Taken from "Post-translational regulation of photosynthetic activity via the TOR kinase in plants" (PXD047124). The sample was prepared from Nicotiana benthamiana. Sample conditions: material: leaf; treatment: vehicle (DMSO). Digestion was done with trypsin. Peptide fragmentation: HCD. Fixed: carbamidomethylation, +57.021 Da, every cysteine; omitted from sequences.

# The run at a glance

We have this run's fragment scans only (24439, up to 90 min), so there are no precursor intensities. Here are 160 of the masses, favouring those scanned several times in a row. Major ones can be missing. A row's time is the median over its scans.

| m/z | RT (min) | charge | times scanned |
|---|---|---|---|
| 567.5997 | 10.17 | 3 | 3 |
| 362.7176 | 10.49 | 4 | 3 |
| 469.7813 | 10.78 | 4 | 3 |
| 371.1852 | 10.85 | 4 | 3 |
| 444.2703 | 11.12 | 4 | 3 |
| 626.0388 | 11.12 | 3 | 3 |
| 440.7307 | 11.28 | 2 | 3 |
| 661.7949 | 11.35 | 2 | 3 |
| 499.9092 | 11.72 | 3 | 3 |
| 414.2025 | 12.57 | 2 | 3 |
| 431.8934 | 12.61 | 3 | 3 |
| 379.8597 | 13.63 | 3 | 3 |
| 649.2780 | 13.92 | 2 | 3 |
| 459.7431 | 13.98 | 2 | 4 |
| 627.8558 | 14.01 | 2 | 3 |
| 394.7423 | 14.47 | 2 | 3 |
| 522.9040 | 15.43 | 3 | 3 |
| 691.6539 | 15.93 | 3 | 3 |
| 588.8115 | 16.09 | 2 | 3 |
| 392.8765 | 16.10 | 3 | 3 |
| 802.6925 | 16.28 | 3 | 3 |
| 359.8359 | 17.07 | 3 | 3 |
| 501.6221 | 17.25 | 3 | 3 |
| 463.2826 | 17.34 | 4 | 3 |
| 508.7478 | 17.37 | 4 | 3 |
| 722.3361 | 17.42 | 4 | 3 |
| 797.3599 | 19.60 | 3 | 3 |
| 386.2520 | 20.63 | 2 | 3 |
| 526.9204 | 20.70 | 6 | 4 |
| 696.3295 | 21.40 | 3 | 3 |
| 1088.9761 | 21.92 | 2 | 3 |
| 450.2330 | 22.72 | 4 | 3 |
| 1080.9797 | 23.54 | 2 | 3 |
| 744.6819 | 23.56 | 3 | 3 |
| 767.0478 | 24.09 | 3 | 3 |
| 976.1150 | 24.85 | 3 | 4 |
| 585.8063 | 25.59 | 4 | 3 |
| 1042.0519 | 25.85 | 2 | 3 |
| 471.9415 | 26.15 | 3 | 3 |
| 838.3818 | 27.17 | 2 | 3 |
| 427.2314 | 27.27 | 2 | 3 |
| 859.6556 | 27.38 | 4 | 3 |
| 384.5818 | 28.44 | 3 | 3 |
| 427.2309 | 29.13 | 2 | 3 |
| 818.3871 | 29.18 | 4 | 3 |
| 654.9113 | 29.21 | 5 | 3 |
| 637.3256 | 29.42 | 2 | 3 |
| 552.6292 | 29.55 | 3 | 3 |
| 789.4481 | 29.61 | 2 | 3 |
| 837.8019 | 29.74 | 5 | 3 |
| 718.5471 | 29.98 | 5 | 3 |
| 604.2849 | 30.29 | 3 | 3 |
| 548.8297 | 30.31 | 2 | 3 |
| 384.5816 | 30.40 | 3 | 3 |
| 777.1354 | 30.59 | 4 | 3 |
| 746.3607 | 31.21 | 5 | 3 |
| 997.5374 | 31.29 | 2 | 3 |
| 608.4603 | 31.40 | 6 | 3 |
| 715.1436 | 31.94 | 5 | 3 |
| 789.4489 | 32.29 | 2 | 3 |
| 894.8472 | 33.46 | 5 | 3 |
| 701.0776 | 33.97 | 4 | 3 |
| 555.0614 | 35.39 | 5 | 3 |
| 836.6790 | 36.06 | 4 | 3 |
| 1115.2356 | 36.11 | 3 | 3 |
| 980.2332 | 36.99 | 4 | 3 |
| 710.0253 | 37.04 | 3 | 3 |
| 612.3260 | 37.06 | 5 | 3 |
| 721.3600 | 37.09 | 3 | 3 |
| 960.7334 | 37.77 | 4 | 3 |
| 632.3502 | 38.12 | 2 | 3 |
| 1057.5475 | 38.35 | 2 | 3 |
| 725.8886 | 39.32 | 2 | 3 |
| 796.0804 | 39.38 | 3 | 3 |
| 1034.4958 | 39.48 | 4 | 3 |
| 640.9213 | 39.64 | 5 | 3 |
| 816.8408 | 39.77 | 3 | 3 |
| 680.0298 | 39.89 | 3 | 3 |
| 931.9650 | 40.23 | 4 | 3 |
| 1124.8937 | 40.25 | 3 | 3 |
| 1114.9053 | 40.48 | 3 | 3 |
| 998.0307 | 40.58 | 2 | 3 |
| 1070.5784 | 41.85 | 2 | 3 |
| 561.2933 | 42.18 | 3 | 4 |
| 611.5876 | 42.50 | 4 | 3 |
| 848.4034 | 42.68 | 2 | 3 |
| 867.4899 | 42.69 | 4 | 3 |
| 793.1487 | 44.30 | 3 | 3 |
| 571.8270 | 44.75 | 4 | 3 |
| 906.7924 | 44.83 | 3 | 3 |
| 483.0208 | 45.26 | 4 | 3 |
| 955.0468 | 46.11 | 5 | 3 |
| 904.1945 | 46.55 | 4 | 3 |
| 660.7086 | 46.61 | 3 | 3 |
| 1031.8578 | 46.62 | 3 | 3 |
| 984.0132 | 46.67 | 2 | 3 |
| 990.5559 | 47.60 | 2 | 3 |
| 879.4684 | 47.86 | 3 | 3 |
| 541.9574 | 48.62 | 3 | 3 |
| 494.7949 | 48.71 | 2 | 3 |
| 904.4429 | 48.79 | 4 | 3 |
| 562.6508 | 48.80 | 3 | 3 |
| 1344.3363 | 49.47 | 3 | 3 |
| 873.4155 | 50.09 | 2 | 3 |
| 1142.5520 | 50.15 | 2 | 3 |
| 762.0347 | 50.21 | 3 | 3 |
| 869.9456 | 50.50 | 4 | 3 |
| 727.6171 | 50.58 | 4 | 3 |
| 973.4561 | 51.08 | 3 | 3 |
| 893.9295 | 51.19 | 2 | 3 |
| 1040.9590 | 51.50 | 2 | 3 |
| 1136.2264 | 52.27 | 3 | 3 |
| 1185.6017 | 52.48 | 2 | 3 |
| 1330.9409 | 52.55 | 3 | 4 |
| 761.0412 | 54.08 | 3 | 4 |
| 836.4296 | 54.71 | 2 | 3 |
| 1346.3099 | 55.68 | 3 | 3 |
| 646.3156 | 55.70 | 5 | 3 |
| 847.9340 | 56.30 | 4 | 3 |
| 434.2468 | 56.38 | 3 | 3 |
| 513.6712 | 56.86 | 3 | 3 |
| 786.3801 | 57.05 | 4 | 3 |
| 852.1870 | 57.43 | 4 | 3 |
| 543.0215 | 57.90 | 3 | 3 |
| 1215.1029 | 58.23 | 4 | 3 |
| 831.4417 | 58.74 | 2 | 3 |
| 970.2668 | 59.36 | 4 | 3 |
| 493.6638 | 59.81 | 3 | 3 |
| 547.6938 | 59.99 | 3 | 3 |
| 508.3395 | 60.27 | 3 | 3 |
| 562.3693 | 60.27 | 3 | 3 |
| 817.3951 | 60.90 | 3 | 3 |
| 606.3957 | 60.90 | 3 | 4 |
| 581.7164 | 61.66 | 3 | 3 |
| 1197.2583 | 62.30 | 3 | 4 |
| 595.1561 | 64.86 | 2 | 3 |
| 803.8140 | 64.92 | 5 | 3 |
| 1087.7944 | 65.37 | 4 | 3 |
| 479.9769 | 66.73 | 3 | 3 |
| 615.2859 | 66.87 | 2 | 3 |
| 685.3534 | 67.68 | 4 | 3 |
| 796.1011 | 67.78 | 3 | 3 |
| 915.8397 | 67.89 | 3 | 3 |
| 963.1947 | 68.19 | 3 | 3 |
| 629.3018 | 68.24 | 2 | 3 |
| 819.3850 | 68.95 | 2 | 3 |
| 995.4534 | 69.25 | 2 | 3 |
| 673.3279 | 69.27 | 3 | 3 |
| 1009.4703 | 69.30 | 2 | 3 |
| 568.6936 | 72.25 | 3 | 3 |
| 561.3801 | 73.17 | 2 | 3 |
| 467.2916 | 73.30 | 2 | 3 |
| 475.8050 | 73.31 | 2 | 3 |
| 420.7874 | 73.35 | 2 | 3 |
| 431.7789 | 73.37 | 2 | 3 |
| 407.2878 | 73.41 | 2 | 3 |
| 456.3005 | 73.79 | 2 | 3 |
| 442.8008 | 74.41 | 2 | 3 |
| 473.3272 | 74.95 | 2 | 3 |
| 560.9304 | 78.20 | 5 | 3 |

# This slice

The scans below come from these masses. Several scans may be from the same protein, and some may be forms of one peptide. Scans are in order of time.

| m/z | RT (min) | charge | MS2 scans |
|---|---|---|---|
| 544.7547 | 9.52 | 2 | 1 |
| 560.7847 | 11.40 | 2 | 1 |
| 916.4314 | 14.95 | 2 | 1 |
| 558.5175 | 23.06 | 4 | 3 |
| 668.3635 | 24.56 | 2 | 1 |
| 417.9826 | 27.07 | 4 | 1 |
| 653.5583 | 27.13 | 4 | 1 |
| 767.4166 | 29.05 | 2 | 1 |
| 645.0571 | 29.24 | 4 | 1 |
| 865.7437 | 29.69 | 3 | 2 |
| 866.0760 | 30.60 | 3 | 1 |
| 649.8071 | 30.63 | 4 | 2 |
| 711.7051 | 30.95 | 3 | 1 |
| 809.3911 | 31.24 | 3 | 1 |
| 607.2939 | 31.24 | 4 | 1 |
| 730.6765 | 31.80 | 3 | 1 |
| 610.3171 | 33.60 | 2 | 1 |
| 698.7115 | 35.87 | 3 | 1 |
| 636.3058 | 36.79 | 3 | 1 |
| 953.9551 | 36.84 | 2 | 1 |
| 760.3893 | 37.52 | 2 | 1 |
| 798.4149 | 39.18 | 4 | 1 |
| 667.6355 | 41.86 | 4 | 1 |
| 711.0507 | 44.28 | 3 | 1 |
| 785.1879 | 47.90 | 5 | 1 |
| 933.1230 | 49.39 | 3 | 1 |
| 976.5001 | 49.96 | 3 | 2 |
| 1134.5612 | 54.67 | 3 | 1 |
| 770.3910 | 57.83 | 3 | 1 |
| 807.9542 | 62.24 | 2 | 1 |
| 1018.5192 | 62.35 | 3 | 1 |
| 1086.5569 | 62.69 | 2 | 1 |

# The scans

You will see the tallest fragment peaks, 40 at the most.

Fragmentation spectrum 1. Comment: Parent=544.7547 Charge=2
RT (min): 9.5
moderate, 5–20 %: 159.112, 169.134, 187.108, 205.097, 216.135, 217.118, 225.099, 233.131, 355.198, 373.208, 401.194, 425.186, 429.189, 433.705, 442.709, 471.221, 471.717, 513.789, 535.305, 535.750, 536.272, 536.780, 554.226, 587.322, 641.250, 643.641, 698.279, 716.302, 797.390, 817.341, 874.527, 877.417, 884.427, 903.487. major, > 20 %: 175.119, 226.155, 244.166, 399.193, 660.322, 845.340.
Shortlist:
1. FGSHGTEEPK, 99%
Marked peaks:
244.17 → y2
660.32 → y6
845.34 → b8
399.19 → y7²⁺
226.16 → y2-H2O
716.30 → b7
471.22 → y9²⁺
535.75 → parent-H2O²⁺
429.19 → b4
355.20 → y3-H2O
205.10 → b2
442.71 → y8²⁺
797.39 → y7
401.19 → a4
433.71 → y8-H2O²⁺
373.21 → y3
225.10 → int. SH

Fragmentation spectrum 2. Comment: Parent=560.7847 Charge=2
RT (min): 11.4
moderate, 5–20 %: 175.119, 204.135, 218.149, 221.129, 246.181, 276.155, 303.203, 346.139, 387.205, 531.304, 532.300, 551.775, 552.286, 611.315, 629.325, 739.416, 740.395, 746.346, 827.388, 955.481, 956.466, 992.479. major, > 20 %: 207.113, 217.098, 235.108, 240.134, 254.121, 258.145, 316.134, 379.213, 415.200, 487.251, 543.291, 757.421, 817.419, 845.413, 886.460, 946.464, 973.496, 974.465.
Shortlist:
1. FSEPREVEK, 99%
Marked peaks:
757.42 → y6
974.47 → b8
973.50 → y8
258.15 → y2-H2O
207.11 → a2
487.25 → y8²⁺
845.41 → b7
886.46 → y7
817.42 → a7
946.46 → a8
379.21 → y6²⁺
217.10 → b2-H2O
235.11 → b2
276.16 → y2
611.32 → int. PREVE
746.35 → b6
346.14 → b3-H2O
739.42 → y6-H2O
740.40 → y6-NH3
551.78 → parent-H2O²⁺
955.48 → y8-H2O

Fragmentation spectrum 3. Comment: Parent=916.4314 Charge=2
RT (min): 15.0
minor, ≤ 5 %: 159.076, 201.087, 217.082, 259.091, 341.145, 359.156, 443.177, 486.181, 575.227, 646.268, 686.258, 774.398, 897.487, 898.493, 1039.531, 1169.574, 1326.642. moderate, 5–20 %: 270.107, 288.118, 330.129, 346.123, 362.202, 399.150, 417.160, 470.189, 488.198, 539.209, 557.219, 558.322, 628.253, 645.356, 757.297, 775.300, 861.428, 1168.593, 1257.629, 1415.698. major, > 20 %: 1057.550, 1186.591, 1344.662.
Shortlist: unknown

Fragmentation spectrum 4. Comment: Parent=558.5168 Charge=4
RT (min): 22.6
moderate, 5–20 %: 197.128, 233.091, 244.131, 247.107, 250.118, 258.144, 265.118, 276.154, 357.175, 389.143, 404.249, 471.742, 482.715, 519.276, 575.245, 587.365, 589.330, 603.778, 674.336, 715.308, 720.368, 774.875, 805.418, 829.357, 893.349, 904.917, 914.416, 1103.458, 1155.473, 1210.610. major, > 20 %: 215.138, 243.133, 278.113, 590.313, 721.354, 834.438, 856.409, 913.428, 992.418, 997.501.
Shortlist:
1. LEYNYNSHNVYIMADKQ[Deamidated]K, 99%
Marked peaks:
215.14 → a2
721.35 → y6
590.31 → y5
243.13 → b2
834.44 → y7
278.11 → int. YN
856.41 → y14²⁺
997.50 → y8
913.43 → y15²⁺
519.28 → y4
404.25 → y3
774.88 → y13²⁺
250.12 → int. YN-CO
276.15 → y2
244.13 → int. DK
674.34 → y11²⁺
904.92 → y15-NH3²⁺
258.14 → y2-H2O
1210.61 → y10

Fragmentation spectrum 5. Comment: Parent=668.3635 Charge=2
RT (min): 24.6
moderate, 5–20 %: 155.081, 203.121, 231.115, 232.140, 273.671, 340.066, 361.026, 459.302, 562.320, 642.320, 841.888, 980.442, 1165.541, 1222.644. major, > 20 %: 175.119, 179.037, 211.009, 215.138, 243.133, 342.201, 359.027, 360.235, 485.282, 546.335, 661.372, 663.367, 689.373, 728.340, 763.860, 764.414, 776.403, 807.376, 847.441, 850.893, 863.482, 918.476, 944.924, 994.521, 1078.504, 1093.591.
Shortlist:
1. IEVMVTTGGTSLK, 99%
Marked peaks:
243.13 → b2
764.41 → y8
994.52 → y10
863.48 → y9
1093.59 → y11
342.20 → b3
215.14 → a2
663.37 → y7
562.32 → y6
231.12 → int. VM
203.12 → int. VM-CO
1222.64 → y12

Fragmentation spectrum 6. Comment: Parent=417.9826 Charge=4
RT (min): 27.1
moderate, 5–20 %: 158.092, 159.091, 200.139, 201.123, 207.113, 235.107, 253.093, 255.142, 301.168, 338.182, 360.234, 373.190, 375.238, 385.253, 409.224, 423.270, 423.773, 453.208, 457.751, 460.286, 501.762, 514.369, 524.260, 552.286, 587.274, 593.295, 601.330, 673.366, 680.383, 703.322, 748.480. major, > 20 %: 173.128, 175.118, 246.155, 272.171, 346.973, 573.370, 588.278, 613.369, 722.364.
Shortlist:
1. SLHDLNFTKEVIPR, 99%
Marked peaks:
272.17 → y2
175.12 → y1
173.13 → a2
613.37 → y5
255.14 → y2-NH3
338.18 → b3
158.09 → y1-NH3
453.21 → b4
201.12 → b2
385.25 → y3
593.30 → b10²⁺

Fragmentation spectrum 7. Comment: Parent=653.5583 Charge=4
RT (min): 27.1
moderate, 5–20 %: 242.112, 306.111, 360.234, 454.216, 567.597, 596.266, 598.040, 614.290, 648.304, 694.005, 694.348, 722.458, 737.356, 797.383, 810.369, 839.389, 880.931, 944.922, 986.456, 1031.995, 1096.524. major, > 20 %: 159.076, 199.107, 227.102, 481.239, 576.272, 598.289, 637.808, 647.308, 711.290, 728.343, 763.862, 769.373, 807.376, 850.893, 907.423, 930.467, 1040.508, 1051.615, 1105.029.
Shortlist:
1. SAM[Oxidation]PEGYVQERTIFFKDDGNYK, 99%
Marked peaks:
769.37 → y19³⁺
1040.51 → y17²⁺
1105.03 → y18²⁺
199.11 → int. PE-CO
711.29 → y6
227.10 → int. PE
159.08 → b2
930.47 → y15²⁺
481.24 → y4
306.11 → b3
1032.00 → y17-NH3²⁺
839.39 → y7
1096.52 → y18-NH3²⁺
880.93 → y14²⁺
596.27 → y5
242.11 → b3-CH4SO
986.46 → y8
694.01 → y17³⁺

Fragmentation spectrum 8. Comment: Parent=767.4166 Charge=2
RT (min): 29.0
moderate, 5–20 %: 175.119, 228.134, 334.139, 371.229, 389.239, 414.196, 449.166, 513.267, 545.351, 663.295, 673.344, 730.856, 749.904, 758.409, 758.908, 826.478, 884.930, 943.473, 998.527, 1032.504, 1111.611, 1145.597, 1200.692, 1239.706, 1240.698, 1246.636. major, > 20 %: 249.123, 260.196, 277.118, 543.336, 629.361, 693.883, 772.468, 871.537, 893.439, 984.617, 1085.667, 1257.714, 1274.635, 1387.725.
Shortlist:
1. FEGDTLVNRIELK, 99%
Marked peaks:
1257.71 → y11
249.12 → a2
1274.64 → b11
871.54 → y7
260.20 → y2
277.12 → b2
772.47 → y6
1085.67 → y9
629.36 → y11²⁺
984.62 → y8
1387.73 → b12
543.34 → y9²⁺
693.88 → y12²⁺
449.17 → b4
758.91 → parent-NH3²⁺
1240.70 → y11-NH3
1200.69 → y10
1145.60 → b10
758.41 → parent-H2O²⁺
1032.50 → b9
1239.71 → y11-H2O
371.23 → y3-H2O
334.14 → b3
1246.64 → a11
389.24 → y3
663.30 → b6

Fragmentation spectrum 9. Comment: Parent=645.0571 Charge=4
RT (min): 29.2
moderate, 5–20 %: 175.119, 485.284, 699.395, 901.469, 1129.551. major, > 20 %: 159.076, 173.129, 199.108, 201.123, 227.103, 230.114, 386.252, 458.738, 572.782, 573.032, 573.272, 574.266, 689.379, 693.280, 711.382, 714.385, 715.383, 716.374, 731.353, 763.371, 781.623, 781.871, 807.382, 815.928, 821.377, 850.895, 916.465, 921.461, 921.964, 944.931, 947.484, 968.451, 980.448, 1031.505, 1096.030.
Shortlist:
1. SAMPEGYVQERTIFFKDD[Dehydrated]GNYK, 20%
2. SAMPEGYVQERTIFFKD[Dehydrated]DGNYK, 20%
Marked peaks, assuming the first:
763.37 → y19³⁺
1031.51 → y17²⁺
159.08 → b2
573.03 → y19⁴⁺ 13C
1096.03 → y18²⁺
572.78 → y19⁴⁺
693.28 → y6
921.96 → y15²⁺ 13C
821.38 → y7
968.45 → y8
921.46 → y15²⁺

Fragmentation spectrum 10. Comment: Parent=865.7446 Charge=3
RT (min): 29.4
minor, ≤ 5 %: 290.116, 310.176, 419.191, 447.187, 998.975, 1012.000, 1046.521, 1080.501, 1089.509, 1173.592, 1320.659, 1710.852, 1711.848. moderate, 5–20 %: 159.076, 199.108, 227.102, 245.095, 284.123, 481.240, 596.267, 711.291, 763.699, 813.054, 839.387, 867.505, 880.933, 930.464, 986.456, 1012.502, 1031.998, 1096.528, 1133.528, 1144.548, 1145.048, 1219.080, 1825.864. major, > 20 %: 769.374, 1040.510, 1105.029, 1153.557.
Compared with scan 7, this peptide measures about 15.99 Da lighter. Recurring here: that scan's y6, y7, y8, y14²⁺, y15²⁺, y17²⁺, y18²⁺ and y19³⁺. Moved by the same mass: scan 7's b3 to 290.12.
Shortlist:
1. SAMPEGYVQERTIFFKDDGNYK, 99%
Marked peaks:
1153.56 → y19²⁺
769.37 → y19³⁺
1040.51 → y17²⁺
1105.03 → y18²⁺
481.24 → y4
1145.05 → y19-NH3²⁺
159.08 → b2
227.10 → int. PE
596.27 → y5
199.11 → int. PE-CO
1144.55 → y19-H2O²⁺
813.05 → y20³⁺
930.46 → y15²⁺
1133.53 → y9
711.29 → y6
986.46 → y8
1012.50 → y16²⁺ 13C
1032.00 → y17-NH3²⁺
1219.08 → y20²⁺
839.39 → y7
284.12 → int. PEG
880.93 → y14²⁺
290.12 → b3
1012.00 → y16²⁺
447.19 → int. PEGY
310.18 → y2

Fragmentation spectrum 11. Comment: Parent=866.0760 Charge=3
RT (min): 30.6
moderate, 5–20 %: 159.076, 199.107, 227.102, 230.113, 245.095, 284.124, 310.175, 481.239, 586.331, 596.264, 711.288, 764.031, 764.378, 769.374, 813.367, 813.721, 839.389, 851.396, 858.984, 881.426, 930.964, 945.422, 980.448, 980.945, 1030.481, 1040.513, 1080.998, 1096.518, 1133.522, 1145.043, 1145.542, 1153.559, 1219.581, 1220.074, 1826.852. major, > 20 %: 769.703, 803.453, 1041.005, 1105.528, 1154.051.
Compared with scan 10, this peptide measures about 0.99 Da heavier. Recurring here: scan 10's b2, y2, y4, y5, y6, y7 and y9. Shifted by that mass, divided by the ion's charge: that scan's y14²⁺ to 881.43, y15²⁺ to 930.96, y17²⁺ to 1041.01, y18²⁺ to 1105.53, y19²⁺ to 1154.05.
Shortlist:
1. SAMPEGYVQ[Deamidated]ERTIFFKDDGNYK, 90%
Marked peaks:
1154.05 → y19²⁺
769.70 → y19³⁺
1041.01 → y17²⁺
1105.53 → y18²⁺
1145.54 → y19-NH3²⁺
159.08 → b2
227.10 → int. PE
481.24 → y4
199.11 → int. PE-CO
596.26 → y5
930.96 → y15²⁺
1220.07 → y20²⁺ 13C
1133.52 → y9
711.29 → y6
310.18 → y2
1145.04 → y19-H2O²⁺
284.12 → int. PEG
839.39 → y7
881.43 → y14²⁺
1096.52 → y18-H2O²⁺
1219.58 → y20²⁺

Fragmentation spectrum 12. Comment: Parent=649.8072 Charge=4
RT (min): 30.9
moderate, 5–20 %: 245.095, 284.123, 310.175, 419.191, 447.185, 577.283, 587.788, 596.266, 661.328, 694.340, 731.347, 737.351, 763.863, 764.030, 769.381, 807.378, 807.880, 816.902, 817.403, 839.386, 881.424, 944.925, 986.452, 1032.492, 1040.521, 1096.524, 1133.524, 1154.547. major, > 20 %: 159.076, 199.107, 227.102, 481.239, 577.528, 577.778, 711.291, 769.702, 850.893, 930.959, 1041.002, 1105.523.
Same neutral mass as scan 11, at another charge and at about the same time. Recurring here: scan 11's y6, y7, y9, y14²⁺, y15²⁺, y17²⁺, y18²⁺ and y19³⁺.
Shortlist:
1. SAMPEGYVQ[Deamidated]ERTIFFKDDGNYK, 95%
Marked peaks:
769.70 → y19³⁺
1041.00 → y17²⁺
1105.52 → y18²⁺
577.78 → y19⁴⁺ 13C
199.11 → int. PE-CO
577.53 → y19⁴⁺
227.10 → int. PE
159.08 → b2
711.29 → y6
481.24 → y4
930.96 → y15²⁺
694.34 → y17³⁺
881.42 → y14²⁺
596.27 → y5
737.35 → y18³⁺
839.39 → y7
1032.49 → y17-NH3²⁺
284.12 → int. PEG
1133.52 → y9
1096.52 → y18-H2O²⁺
817.40 → y13²⁺ 13C
986.45 → y8
310.18 → y2
816.90 → y13²⁺
447.19 → int. PEGY

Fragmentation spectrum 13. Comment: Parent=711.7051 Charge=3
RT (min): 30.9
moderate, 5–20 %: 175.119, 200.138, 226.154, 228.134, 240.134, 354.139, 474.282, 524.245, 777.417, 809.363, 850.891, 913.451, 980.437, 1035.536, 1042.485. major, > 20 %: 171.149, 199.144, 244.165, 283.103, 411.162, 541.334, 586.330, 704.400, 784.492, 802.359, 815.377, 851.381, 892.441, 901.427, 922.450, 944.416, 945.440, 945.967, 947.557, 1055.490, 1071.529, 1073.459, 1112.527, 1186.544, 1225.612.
Shortlist:
1. KDVVDEEEEIYGLEKIPK, 90%
Marked peaks:
1073.46 → b9
244.17 → y2
947.56 → y8
784.49 → y7
1186.54 → b10
944.42 → b8
815.38 → b7
474.28 → y8²⁺
226.15 → y2-H2O

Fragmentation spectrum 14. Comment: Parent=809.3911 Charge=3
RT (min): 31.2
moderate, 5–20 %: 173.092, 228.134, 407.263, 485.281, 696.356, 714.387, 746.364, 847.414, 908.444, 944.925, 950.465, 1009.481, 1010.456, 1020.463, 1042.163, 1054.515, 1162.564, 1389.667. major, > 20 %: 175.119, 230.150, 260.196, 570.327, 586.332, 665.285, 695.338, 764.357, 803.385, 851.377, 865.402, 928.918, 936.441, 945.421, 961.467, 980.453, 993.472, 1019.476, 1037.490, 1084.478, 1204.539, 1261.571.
Shortlist:
1. YRTEDVTATKGNEFEDYFLK, 99%
Marked peaks:
1261.57 → y10
1037.49 → b9
936.44 → b8
928.92 → b16²⁺
665.29 → b5
865.40 → b7
260.20 → y2
764.36 → b6
961.47 → y7
570.33 → y4
1019.48 → b9-H2O
803.39 → parent-H2O³⁺
695.34 → y11²⁺
230.15 → int. TK
1204.54 → y9
908.44 → a8
1020.46 → b9-NH3
1010.46 → b17²⁺
173.09 → int. TA
1389.67 → y11
407.26 → y3

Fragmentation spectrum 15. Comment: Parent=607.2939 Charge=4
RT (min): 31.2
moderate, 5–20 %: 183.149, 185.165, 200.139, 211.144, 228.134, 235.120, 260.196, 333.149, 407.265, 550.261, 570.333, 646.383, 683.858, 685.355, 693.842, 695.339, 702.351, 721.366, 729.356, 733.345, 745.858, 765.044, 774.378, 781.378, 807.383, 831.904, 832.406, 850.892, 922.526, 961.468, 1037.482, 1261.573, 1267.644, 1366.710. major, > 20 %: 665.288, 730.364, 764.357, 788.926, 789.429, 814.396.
Same neutral mass as scan 14, in a different charge state and at about the same time. Recurring here: that scan's b6, b9, y2, y3, y4, y7, y10 and y11²⁺.
Shortlist:
1. YRTEDVTATKGNEFEDYFLK, 99%
Marked peaks:
665.29 → b5
764.36 → b6
814.40 → y6
685.36 → y5
832.41 → y14²⁺ 13C
1261.57 → y10
831.90 → y14²⁺
781.38 → y13²⁺
745.86 → y12²⁺
260.20 → y2
733.35 → b13²⁺
695.34 → y11²⁺
570.33 → y4
961.47 → y7
550.26 → b4
407.27 → y3
1037.48 → b9
333.15 → b5²⁺

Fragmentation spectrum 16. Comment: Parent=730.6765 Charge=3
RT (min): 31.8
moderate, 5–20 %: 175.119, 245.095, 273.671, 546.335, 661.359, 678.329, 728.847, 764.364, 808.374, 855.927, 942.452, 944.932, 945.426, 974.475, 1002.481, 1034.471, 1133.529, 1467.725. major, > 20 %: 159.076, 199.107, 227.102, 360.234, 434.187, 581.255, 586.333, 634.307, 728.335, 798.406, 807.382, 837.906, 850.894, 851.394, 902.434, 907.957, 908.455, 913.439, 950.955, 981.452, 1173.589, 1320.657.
Shortlist: not identified

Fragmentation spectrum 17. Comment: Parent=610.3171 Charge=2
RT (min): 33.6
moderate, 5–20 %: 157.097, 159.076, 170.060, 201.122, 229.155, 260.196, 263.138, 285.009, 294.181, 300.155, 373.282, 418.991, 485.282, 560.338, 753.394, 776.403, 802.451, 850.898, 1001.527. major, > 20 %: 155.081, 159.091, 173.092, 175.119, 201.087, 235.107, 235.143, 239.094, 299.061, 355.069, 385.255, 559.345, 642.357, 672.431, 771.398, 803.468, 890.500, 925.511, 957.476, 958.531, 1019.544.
Shortlist:
1. AEESMLGEILK, 99%
Marked peaks:
201.09 → b2
173.09 → a2
559.35 → y5
890.50 → y8
1019.54 → y9
672.43 → y6
803.47 → y7
300.16 → int. LGE
260.20 → y2
373.28 → y3
1001.53 → y9-H2O

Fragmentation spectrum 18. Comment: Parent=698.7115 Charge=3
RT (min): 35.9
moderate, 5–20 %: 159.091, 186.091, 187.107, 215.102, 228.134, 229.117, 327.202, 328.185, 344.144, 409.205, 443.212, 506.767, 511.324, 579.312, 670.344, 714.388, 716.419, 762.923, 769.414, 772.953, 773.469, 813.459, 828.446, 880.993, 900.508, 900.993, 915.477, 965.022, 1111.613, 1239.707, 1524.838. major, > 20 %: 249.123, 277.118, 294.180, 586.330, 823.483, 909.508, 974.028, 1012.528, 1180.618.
Compared with scan 8, this peptide measures about 560.29 Da heavier. Recurring here: scan 8's b2. Moved by the same mass, divided by the ion's charge: scan 8's y9²⁺ to 823.48 (y14²⁺ here), y11²⁺ to 909.51 (y16²⁺ here), y12²⁺ to 974.03 (y17²⁺ here).
Shortlist:
1. FEGDTLVNRIELKGIDFK, 99%
Marked peaks:
909.51 → y16²⁺
249.12 → a2
294.18 → y2
277.12 → b2
974.03 → y17²⁺
823.48 → y14²⁺
579.31 → y5
716.42 → y12²⁺
900.51 → y16-H2O²⁺
772.95 → y13²⁺
965.02 → y17-H2O²⁺
229.12 → int. ID
327.20 → int. LVN
409.21 → y3
880.99 → y15²⁺

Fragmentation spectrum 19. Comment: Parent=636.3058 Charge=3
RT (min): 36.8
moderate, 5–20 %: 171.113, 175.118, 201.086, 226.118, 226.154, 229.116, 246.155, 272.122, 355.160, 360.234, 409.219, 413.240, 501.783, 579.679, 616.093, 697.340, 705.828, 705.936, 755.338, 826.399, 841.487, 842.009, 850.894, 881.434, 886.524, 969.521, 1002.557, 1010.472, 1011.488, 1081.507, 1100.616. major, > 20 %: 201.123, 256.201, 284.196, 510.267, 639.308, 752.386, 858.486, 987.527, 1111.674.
Shortlist:
1. VAETPQEAAEEIETYAR, 99%
Marked peaks:
639.31 → y5
752.39 → y6
510.27 → y4
881.43 → y7
175.12 → y1
1010.47 → y8
171.11 → b2
355.16 → int. PQE
1081.51 → y9
826.40 → b8
246.16 → y2
409.22 → y3
272.12 → int. EAA

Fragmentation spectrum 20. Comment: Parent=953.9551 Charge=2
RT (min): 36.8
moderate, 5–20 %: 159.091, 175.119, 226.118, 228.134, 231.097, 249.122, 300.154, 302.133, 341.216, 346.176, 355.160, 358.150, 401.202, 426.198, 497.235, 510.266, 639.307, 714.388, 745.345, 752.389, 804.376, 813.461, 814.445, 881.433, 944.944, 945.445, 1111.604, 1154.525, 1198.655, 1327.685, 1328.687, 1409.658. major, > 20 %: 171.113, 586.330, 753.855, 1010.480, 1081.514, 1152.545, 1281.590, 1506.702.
Same neutral mass as scan 19, in a different charge state and at about the same time. Shared peaks include scan 19's b2, y1, y4, y5, y6, y7, y8 and y9.
Shortlist:
1. VAETPQEAAEEIETYAR, 99%
Marked peaks:
1506.70 → y13
753.86 → y13²⁺
1152.55 → y10
1081.51 → y9
1281.59 → y11
171.11 → b2
1010.48 → y8
226.12 → int. PQ
881.43 → y7
300.15 → b3
804.38 → y14²⁺
355.16 → int. PQE
401.20 → b4
639.31 → y5
1409.66 → y12
510.27 → y4
745.35 → y13-NH3²⁺
175.12 → y1
752.39 → y6
426.20 → int. PQEA
302.13 → int. AET
945.45 → parent-NH3²⁺
497.24 → int. PQEAA
231.10 → int. ET
944.94 → parent-H2O²⁺

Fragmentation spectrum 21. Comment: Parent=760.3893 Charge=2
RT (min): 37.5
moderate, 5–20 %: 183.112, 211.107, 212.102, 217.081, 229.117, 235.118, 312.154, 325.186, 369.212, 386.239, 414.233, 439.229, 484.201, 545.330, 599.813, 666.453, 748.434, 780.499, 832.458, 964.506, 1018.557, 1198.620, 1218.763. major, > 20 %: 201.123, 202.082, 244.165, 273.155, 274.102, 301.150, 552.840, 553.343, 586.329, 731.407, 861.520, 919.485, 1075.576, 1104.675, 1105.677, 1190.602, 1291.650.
Shortlist:
1. EVTDGVSTWADVLK, 99%
Marked peaks:
919.49 → y8
201.12 → a2
1291.65 → y12
1075.58 → y10
274.10 → int. TDG
1190.60 → y11
731.41 → y6
832.46 → y7
229.12 → b2
545.33 → y5
1018.56 → y9
484.20 → b5-H2O
211.11 → b2-H2O
312.15 → b3-H2O

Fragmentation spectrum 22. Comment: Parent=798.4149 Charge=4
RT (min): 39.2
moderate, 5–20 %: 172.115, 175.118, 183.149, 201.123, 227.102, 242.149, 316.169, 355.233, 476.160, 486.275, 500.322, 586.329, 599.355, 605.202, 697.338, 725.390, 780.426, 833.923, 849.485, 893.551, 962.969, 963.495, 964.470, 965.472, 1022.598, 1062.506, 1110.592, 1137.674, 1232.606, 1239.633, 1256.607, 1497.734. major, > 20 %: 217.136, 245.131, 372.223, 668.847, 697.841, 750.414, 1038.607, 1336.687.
Shortlist:
1. MLAGLLKPDVVEGSDTDIPEFNVSYKPQK, 99%
Marked peaks:
1336.69 → y11
217.14 → a2
668.85 → y11²⁺
245.13 → b2
1038.61 → b10
750.41 → y6
372.22 → y3
242.15 → y4-NH3²⁺
1110.59 → y9
227.10 → int. PE
725.39 → y12²⁺
962.97 → y17²⁺
1232.61 → y22²⁺
355.23 → int. LAGL
1137.67 → b11
849.49 → y7
316.17 → b3
486.28 → b5
1239.63 → y10
500.32 → y4
599.36 → b6

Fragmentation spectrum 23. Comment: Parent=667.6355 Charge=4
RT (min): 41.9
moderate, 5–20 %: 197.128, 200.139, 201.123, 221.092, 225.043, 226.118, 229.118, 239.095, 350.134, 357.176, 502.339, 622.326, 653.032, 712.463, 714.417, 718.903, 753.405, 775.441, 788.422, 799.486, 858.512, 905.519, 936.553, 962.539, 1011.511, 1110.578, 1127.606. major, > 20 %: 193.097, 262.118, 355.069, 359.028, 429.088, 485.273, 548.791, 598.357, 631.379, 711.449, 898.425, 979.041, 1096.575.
Shortlist:
1. KLQDILPQIIHQLGPDNLENLKK, 99%
Marked peaks:
711.45 → b6
598.36 → b5
631.38 → y5
979.04 → y17²⁺
485.27 → b4
962.54 → b17²⁺
799.49 → b14²⁺
858.51 → y7
753.41 → y13²⁺
1110.58 → y10-NH3
653.03 → y17³⁺
1127.61 → y10
936.55 → b8
714.42 → b12²⁺
502.34 → y4
357.18 → int. LQD
905.52 → b16²⁺

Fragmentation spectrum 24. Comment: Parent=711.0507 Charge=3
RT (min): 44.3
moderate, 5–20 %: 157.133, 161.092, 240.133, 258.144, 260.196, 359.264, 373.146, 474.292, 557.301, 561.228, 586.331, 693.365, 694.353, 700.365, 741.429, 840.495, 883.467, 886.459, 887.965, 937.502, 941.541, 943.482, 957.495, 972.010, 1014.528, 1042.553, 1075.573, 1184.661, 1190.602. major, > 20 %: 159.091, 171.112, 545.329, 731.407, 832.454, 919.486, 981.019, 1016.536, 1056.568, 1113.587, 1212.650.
Compared with scan 21, the neutral mass is about 611.37 Da heavier. The peaks in common include scan 21's y5, y6, y7, y8, y10 and y11. Shifted by that mass: that scan's b2 to 840.50 (b8 here).
Shortlist:
1. VASVVREVTDGVSTWADVLK, 99%
Marked peaks:
919.49 → y8
1113.59 → b11
981.02 → y18²⁺
731.41 → y6
171.11 → b2
832.45 → y7
1016.54 → y19²⁺
545.33 → y5
1056.57 → b10
1212.65 → b12
159.09 → imm W
260.20 → y2
840.50 → b8
1075.57 → y10
474.29 → y4
359.26 → y3
887.97 → y16²⁺
1184.66 → a12
741.43 → b7
941.54 → b9
972.01 → y18-H2O²⁺
258.14 → b3
557.30 → b11²⁺
240.13 → b3-H2O
937.50 → y17²⁺
1190.60 → y11

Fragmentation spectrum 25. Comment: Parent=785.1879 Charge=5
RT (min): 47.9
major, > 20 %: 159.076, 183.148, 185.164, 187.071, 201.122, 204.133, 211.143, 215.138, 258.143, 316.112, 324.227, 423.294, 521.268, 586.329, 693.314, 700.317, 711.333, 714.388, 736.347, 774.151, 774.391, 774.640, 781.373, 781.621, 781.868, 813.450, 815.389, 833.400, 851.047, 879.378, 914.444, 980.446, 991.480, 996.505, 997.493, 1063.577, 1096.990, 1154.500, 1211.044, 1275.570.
Shortlist:
1. GEELFTGVVPILVELDGDVNGHKFSVSGEGEGDATYGK, 60%
Marked peaks:
187.07 → b2
316.11 → b3
693.31 → y7-H2O
833.40 → b8
159.08 → a2
324.23 → int. PIL
815.39 → b8-H2O
521.27 → y5-H2O
258.14 → int. TGV
1275.57 → y25-H2O²⁺
1211.04 → y24-H2O²⁺
1154.50 → y23-H2O²⁺
423.29 → int. VPIL
879.38 → y9-H2O
711.33 → y7
1096.99 → y22-H2O²⁺
204.13 → y2

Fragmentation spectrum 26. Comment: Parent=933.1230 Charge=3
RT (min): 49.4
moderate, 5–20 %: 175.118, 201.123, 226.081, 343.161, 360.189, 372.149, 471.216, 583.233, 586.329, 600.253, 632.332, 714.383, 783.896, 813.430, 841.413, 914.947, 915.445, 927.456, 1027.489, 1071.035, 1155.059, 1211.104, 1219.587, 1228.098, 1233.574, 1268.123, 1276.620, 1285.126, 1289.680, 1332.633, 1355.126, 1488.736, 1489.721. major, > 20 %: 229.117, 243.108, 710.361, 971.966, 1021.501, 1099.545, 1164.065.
Shortlist:
1. VENQEGVVNFDEILRETDSFMVAR, 99%
Marked peaks:
1099.55 → y19²⁺
1021.50 → y17²⁺
1164.07 → y20²⁺
971.97 → y16²⁺
710.36 → y6
229.12 → b2
243.11 → int. NQ
201.12 → a2
1285.13 → y22²⁺
1071.04 → y18²⁺
1228.10 → y21²⁺
783.90 → y13²⁺
1155.06 → y20-H2O²⁺
915.45 → y15²⁺ 13C
1219.59 → y21-NH3²⁺
175.12 → y1
914.95 → y15²⁺
343.16 → b3
372.15 → int. ENQ
841.41 → y14²⁺
471.22 → b4
600.25 → b5
583.23 → b5-NH3

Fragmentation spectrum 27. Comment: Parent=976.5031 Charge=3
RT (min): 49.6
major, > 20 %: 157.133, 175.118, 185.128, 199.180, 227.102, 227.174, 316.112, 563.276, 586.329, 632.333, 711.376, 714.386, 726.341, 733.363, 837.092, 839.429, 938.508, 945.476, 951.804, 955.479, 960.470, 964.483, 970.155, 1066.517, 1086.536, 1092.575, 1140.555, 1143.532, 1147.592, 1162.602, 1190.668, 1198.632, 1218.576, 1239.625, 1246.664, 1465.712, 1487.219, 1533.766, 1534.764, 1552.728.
Shortlist:
1. ALSSAYMPIGAVLVSPEVSDVIYSQSNK isolated at M+2, 90%
Marked peaks:
1465.71 → y13
1092.58 → y21-H2O²⁺
970.16 → parent-NH3³⁺
1534.76 → y14-H2O
726.34 → y6
1552.73 → y14
839.43 → y7
1140.56 → y10
563.28 → y5
1239.63 → y11
733.36 → y13²⁺
157.13 → a2
185.13 → b2
938.51 → y8

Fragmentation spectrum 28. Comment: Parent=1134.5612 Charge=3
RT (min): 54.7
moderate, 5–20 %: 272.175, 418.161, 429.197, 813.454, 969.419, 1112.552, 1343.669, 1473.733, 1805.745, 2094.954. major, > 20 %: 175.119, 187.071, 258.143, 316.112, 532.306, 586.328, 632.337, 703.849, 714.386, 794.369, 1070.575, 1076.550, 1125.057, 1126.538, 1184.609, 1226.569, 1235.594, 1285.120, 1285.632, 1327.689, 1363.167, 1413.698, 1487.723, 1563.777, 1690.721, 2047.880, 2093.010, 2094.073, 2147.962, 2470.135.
Shortlist:
1. GEELFTGVVPILVELDGDVNGHKFSVSGEGEGD, 90%
Marked peaks:
1235.59 → y24²⁺
316.11 → b3
187.07 → b2
1285.63 → y25²⁺ 13C
1413.70 → y28²⁺
1363.17 → y27²⁺
1690.72 → y17
258.14 → int. TGV
1226.57 → y24-H2O²⁺
1285.12 → y25²⁺
2047.88 → y20
429.20 → b4
1805.75 → y18

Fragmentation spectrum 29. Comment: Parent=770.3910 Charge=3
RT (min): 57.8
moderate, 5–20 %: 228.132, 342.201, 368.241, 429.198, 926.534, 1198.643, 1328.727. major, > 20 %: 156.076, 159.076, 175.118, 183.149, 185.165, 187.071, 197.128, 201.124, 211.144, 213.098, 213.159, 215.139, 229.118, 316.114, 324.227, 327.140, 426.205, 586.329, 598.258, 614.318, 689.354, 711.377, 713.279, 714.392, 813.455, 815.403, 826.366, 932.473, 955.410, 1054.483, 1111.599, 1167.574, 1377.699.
Against scan 28, the neutral mass is about 1092.51 Da lighter. Shared peaks include that scan's b2, b3 and b4. Moved by the same mass, divided by the ion's charge: scan 28's y24²⁺ to 689.35 (y13²⁺ here).
Shortlist:
1. GEELFTGVVPILVELDGDVNGH, 99%
Marked peaks:
598.26 → y6
713.28 → y7
826.37 → y8
955.41 → y9
187.07 → b2
316.11 → b3
185.17 → int. LV-CO
932.47 → b9
324.23 → int. PIL
211.14 → int. PI
159.08 → a2
229.12 → int. VE
1377.70 → y13
327.14 → y3
197.13 → int. VP
426.21 → y4
1054.48 → y10
201.12 → int. VE-CO
183.15 → int. PI-CO
156.08 → y1
213.10 → y2
213.16 → int. LV
689.35 → y13²⁺
342.20 → int. LVE
429.20 → b4

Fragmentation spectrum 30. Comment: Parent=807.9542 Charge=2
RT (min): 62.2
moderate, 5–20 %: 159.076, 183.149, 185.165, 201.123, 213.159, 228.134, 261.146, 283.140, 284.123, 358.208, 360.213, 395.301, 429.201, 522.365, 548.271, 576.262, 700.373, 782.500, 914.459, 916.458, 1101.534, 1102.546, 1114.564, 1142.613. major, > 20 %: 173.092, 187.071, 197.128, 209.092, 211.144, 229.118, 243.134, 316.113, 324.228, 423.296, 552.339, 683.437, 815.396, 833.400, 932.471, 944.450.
Compared with scan 29, the neutral mass is about 694.26 Da lighter. The peaks in common include scan 29's b2, b3, b4 and b9. Shifted by that mass: scan 29's y9 to 261.15 (y2 here), y13 to 683.44 (y6 here).
Shortlist:
1. GEELFTGVVPILVEL, 99%
Marked peaks:
243.13 → y2-H2O
324.23 → int. PIL
316.11 → b3
187.07 → b2
423.30 → int. VPIL
197.13 → int. VP
683.44 → y6
211.14 → int. PI
229.12 → int. VE
815.40 → b8-H2O
552.34 → int. PILVE
833.40 → b8
932.47 → b9
201.12 → int. VE-CO
782.50 → y7
183.15 → int. PI-CO
213.16 → int. LV
261.15 → y2
429.20 → b4
914.46 → b9-H2O
185.17 → int. LV-CO
159.08 → a2
1142.61 → b11
360.21 → y3
548.27 → a5
576.26 → b5

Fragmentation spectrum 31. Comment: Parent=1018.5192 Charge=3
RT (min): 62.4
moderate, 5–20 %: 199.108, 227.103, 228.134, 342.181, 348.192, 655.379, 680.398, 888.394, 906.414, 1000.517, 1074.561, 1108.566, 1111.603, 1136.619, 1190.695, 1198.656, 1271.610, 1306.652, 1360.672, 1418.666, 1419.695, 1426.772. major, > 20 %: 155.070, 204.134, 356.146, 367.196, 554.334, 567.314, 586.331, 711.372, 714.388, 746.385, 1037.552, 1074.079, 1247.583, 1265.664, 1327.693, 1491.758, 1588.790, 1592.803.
Shortlist:
1. VAGDTIMMSPPFIVTPEEVDELISIYGK isolated at M+2, 90%
Marked peaks:
1491.76 → y13
1247.58 → b12
567.31 → y5
746.39 → y13²⁺
367.20 → y3
1037.55 → y9
554.33 → int. PPFIV
1265.66 → y11
204.13 → y2
356.15 → int. PEE
1592.80 → y14
1136.62 → y10
888.39 → b9-H2O
655.38 → int. PPFIVT
1360.67 → b13
906.41 → b9
1108.57 → y20-NH3²⁺
680.40 → y6
228.13 → b3
342.18 → int. PPF
199.11 → int. TP
227.10 → int. PE

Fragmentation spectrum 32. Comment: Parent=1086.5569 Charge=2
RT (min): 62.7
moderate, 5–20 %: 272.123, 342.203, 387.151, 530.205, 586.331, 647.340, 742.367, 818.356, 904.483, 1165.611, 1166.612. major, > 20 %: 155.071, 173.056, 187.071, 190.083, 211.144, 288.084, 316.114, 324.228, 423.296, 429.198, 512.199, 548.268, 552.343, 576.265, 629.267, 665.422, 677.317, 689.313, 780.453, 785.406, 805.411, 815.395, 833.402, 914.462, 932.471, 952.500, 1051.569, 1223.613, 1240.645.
Compared with scan 29, this peptide measures about 137.05 Da lighter. Recurring here: scan 29's b2, b3, b4 and b9. Moved by the same mass: that scan's y3 to 190.08 (y2 here), y8 to 689.31 (y7 here), y9 to 818.36 (y8 here), y13 to 1240.65 (y12 here).
Shortlist:
1. GEELFTGVVPILVELDGDVNG, 99%
Marked peaks:
815.40 → b8-H2O
932.47 → b9
833.40 → b8
316.11 → b3
1240.65 → y12
914.46 → b9-H2O
552.34 → int. PILVE
324.23 → int. PIL
423.30 → int. VPIL
187.07 → b2
665.42 → int. PILVEL
190.08 → y2
429.20 → b4
1223.61 → y12-NH3
288.08 → int. DGD
548.27 → a5
173.06 → y2-NH3
211.14 → int. PI
689.31 → y7
677.32 → b6
805.41 → a8
576.27 → b5
818.36 → y8
387.15 → y4-NH3
342.20 → int. LVE
904.48 → a9
272.12 → y3-NH3

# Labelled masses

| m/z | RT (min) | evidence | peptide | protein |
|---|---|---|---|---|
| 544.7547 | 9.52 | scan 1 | FGSHGTEEPK | Proton pump-interactor 1-like isoform X1 (A0A1U7USU9) |
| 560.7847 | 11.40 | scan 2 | FSEPREVEK | glycine--tRNA ligase (A0A1U7XSA6) |
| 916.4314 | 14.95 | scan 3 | not assigned | - |
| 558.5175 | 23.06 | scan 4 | LEYNYNSHNVYIMADKQ[Deamidated]K | gfp |
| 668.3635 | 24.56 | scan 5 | IEVMVTTGGTSLK | RNA helicase (A0A1U7USQ9) |
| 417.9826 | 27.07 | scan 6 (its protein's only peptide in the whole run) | SLHDLNFTKEVIPR | Carbamoyl phosphate synthase arginine-specific large chain, chloroplastic (A0A1U7WN60) (rests on one peptide) |
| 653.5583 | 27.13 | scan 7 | SAM[Oxidation]PEGYVQERTIFFKDDGNYK | gfp |
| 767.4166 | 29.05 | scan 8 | FEGDTLVNRIELK | gfp |
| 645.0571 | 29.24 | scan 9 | SAMPEGYVQERTIFFKDD[Dehydrated]GNYK (only a guess) | gfp, if the peptide is right |
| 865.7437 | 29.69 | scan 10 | SAMPEGYVQERTIFFKDDGNYK | gfp |
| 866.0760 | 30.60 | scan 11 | SAMPEGYVQ[Deamidated]ERTIFFKDDGNYK | gfp |
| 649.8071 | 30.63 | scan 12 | SAMPEGYVQ[Deamidated]ERTIFFKDDGNYK | gfp |
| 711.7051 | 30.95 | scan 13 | KDVVDEEEEIYGLEKIPK | Proton pump-interactor 1-like isoform X1 (A0A1U7USU9) |
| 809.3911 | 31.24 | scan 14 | YRTEDVTATKGNEFEDYFLK | RNA helicase (A0A1U7USQ9) |
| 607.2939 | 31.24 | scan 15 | YRTEDVTATKGNEFEDYFLK | RNA helicase (A0A1U7USQ9) |
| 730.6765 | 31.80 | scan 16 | not assigned | - |
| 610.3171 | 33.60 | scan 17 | AEESMLGEILK | Phospholipase D (A0A0M4UPT2) |
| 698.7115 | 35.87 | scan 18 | FEGDTLVNRIELKGIDFK | gfp |
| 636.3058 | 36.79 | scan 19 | VAETPQEAAEEIETYAR | ABC transporter E family member 2 (A0A1U7VX02) |
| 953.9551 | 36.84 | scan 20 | VAETPQEAAEEIETYAR | ABC transporter E family member 2 (A0A1U7VX02) |
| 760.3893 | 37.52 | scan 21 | EVTDGVSTWADVLK | glycine--tRNA ligase (A0A1U7XSA6) |
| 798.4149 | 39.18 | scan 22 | MLAGLLKPDVVEGSDTDIPEFNVSYKPQK | ABC transporter E family member 2 (A0A1U7VX02) |
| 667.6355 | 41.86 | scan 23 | KLQDILPQIIHQLGPDNLENLKK | Nascent polypeptide-associated complex subunit beta (A0A1U7YAB9) |
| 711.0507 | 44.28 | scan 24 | VASVVREVTDGVSTWADVLK | glycine--tRNA ligase (A0A1U7XSA6) |
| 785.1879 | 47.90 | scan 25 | GEELFTGVVPILVELDGDVNGHKFSVSGEGEGDATYGK (uncertain) | gfp, if the peptide is right |
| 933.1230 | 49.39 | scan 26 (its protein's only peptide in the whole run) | VENQEGVVNFDEILRETDSFMVAR | Pyruvate kinase (A0A1U7WKB6) (rests on one peptide) |
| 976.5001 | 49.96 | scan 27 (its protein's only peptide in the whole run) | ALSSAYMPIGAVLVSPEVSDVIYSQSNK isolated at M+2 | Gamma aminobutyrate transaminase 1, mitochondrial (A0A1U7Z232) (rests on one peptide) |
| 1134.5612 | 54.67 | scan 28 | GEELFTGVVPILVELDGDVNGHKFSVSGEGEGD | gfp |
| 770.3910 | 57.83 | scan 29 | GEELFTGVVPILVELDGDVNGH | gfp |
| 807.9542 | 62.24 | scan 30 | GEELFTGVVPILVEL | gfp |
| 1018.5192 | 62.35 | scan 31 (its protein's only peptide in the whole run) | VAGDTIMMSPPFIVTPEEVDELISIYGK isolated at M+2 | Gamma aminobutyrate transaminase 1, mitochondrial (A0A1U7Z232) (rests on one peptide) |
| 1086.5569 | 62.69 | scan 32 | GEELFTGVVPILVELDGDVNG | gfp |

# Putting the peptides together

- Scans 1 and 13: 2 peptides of Proton pump-interactor 1-like isoform X1 (LOC104210171, A0A1U7USU9, Nicotiana sylvestris). These scans cover residues 42-51 and 450-467 of its 630 residues.
- Scans 2, 21 and 24: 3 peptides of glycine--tRNA ligase (LOC104240647, A0A1U7XSA6, Nicotiana sylvestris). These scans cover residues 482-490 and 697-716 of its 728 residues.
- Scans 4, 7, 8, 10, 11, 12, 18, 28, 29, 30 and 32: 8 peptides of Green fluorescent protein (gfp, W6KDG8, Nicotiana benthamiana). These scans cover residues 4-36, 86-107, 114-131 and 141-158 of its 238 residues. Scans 9 and 25 may belong here too.
- Scans 5, 14 and 15: 2 peptides of RNA helicase (LOC104210135, A0A1U7USQ9, Nicotiana sylvestris). These scans cover residues 119-138 and 227-239 of its 504 residues.
- Scans 19, 20 and 22: 2 peptides of ABC transporter E family member 2 (LOC104221556, A0A1U7VX02, Nicotiana sylvestris). These scans cover residues 334-350 and 394-422 of its 606 residues.
- Scans 27 and 31: 2 peptides of Gamma aminobutyrate transaminase 1, mitochondrial (LOC104250096, A0A1U7Z232, Nicotiana sylvestris). These scans cover residues 343-370 and 473-500 of its 516 residues.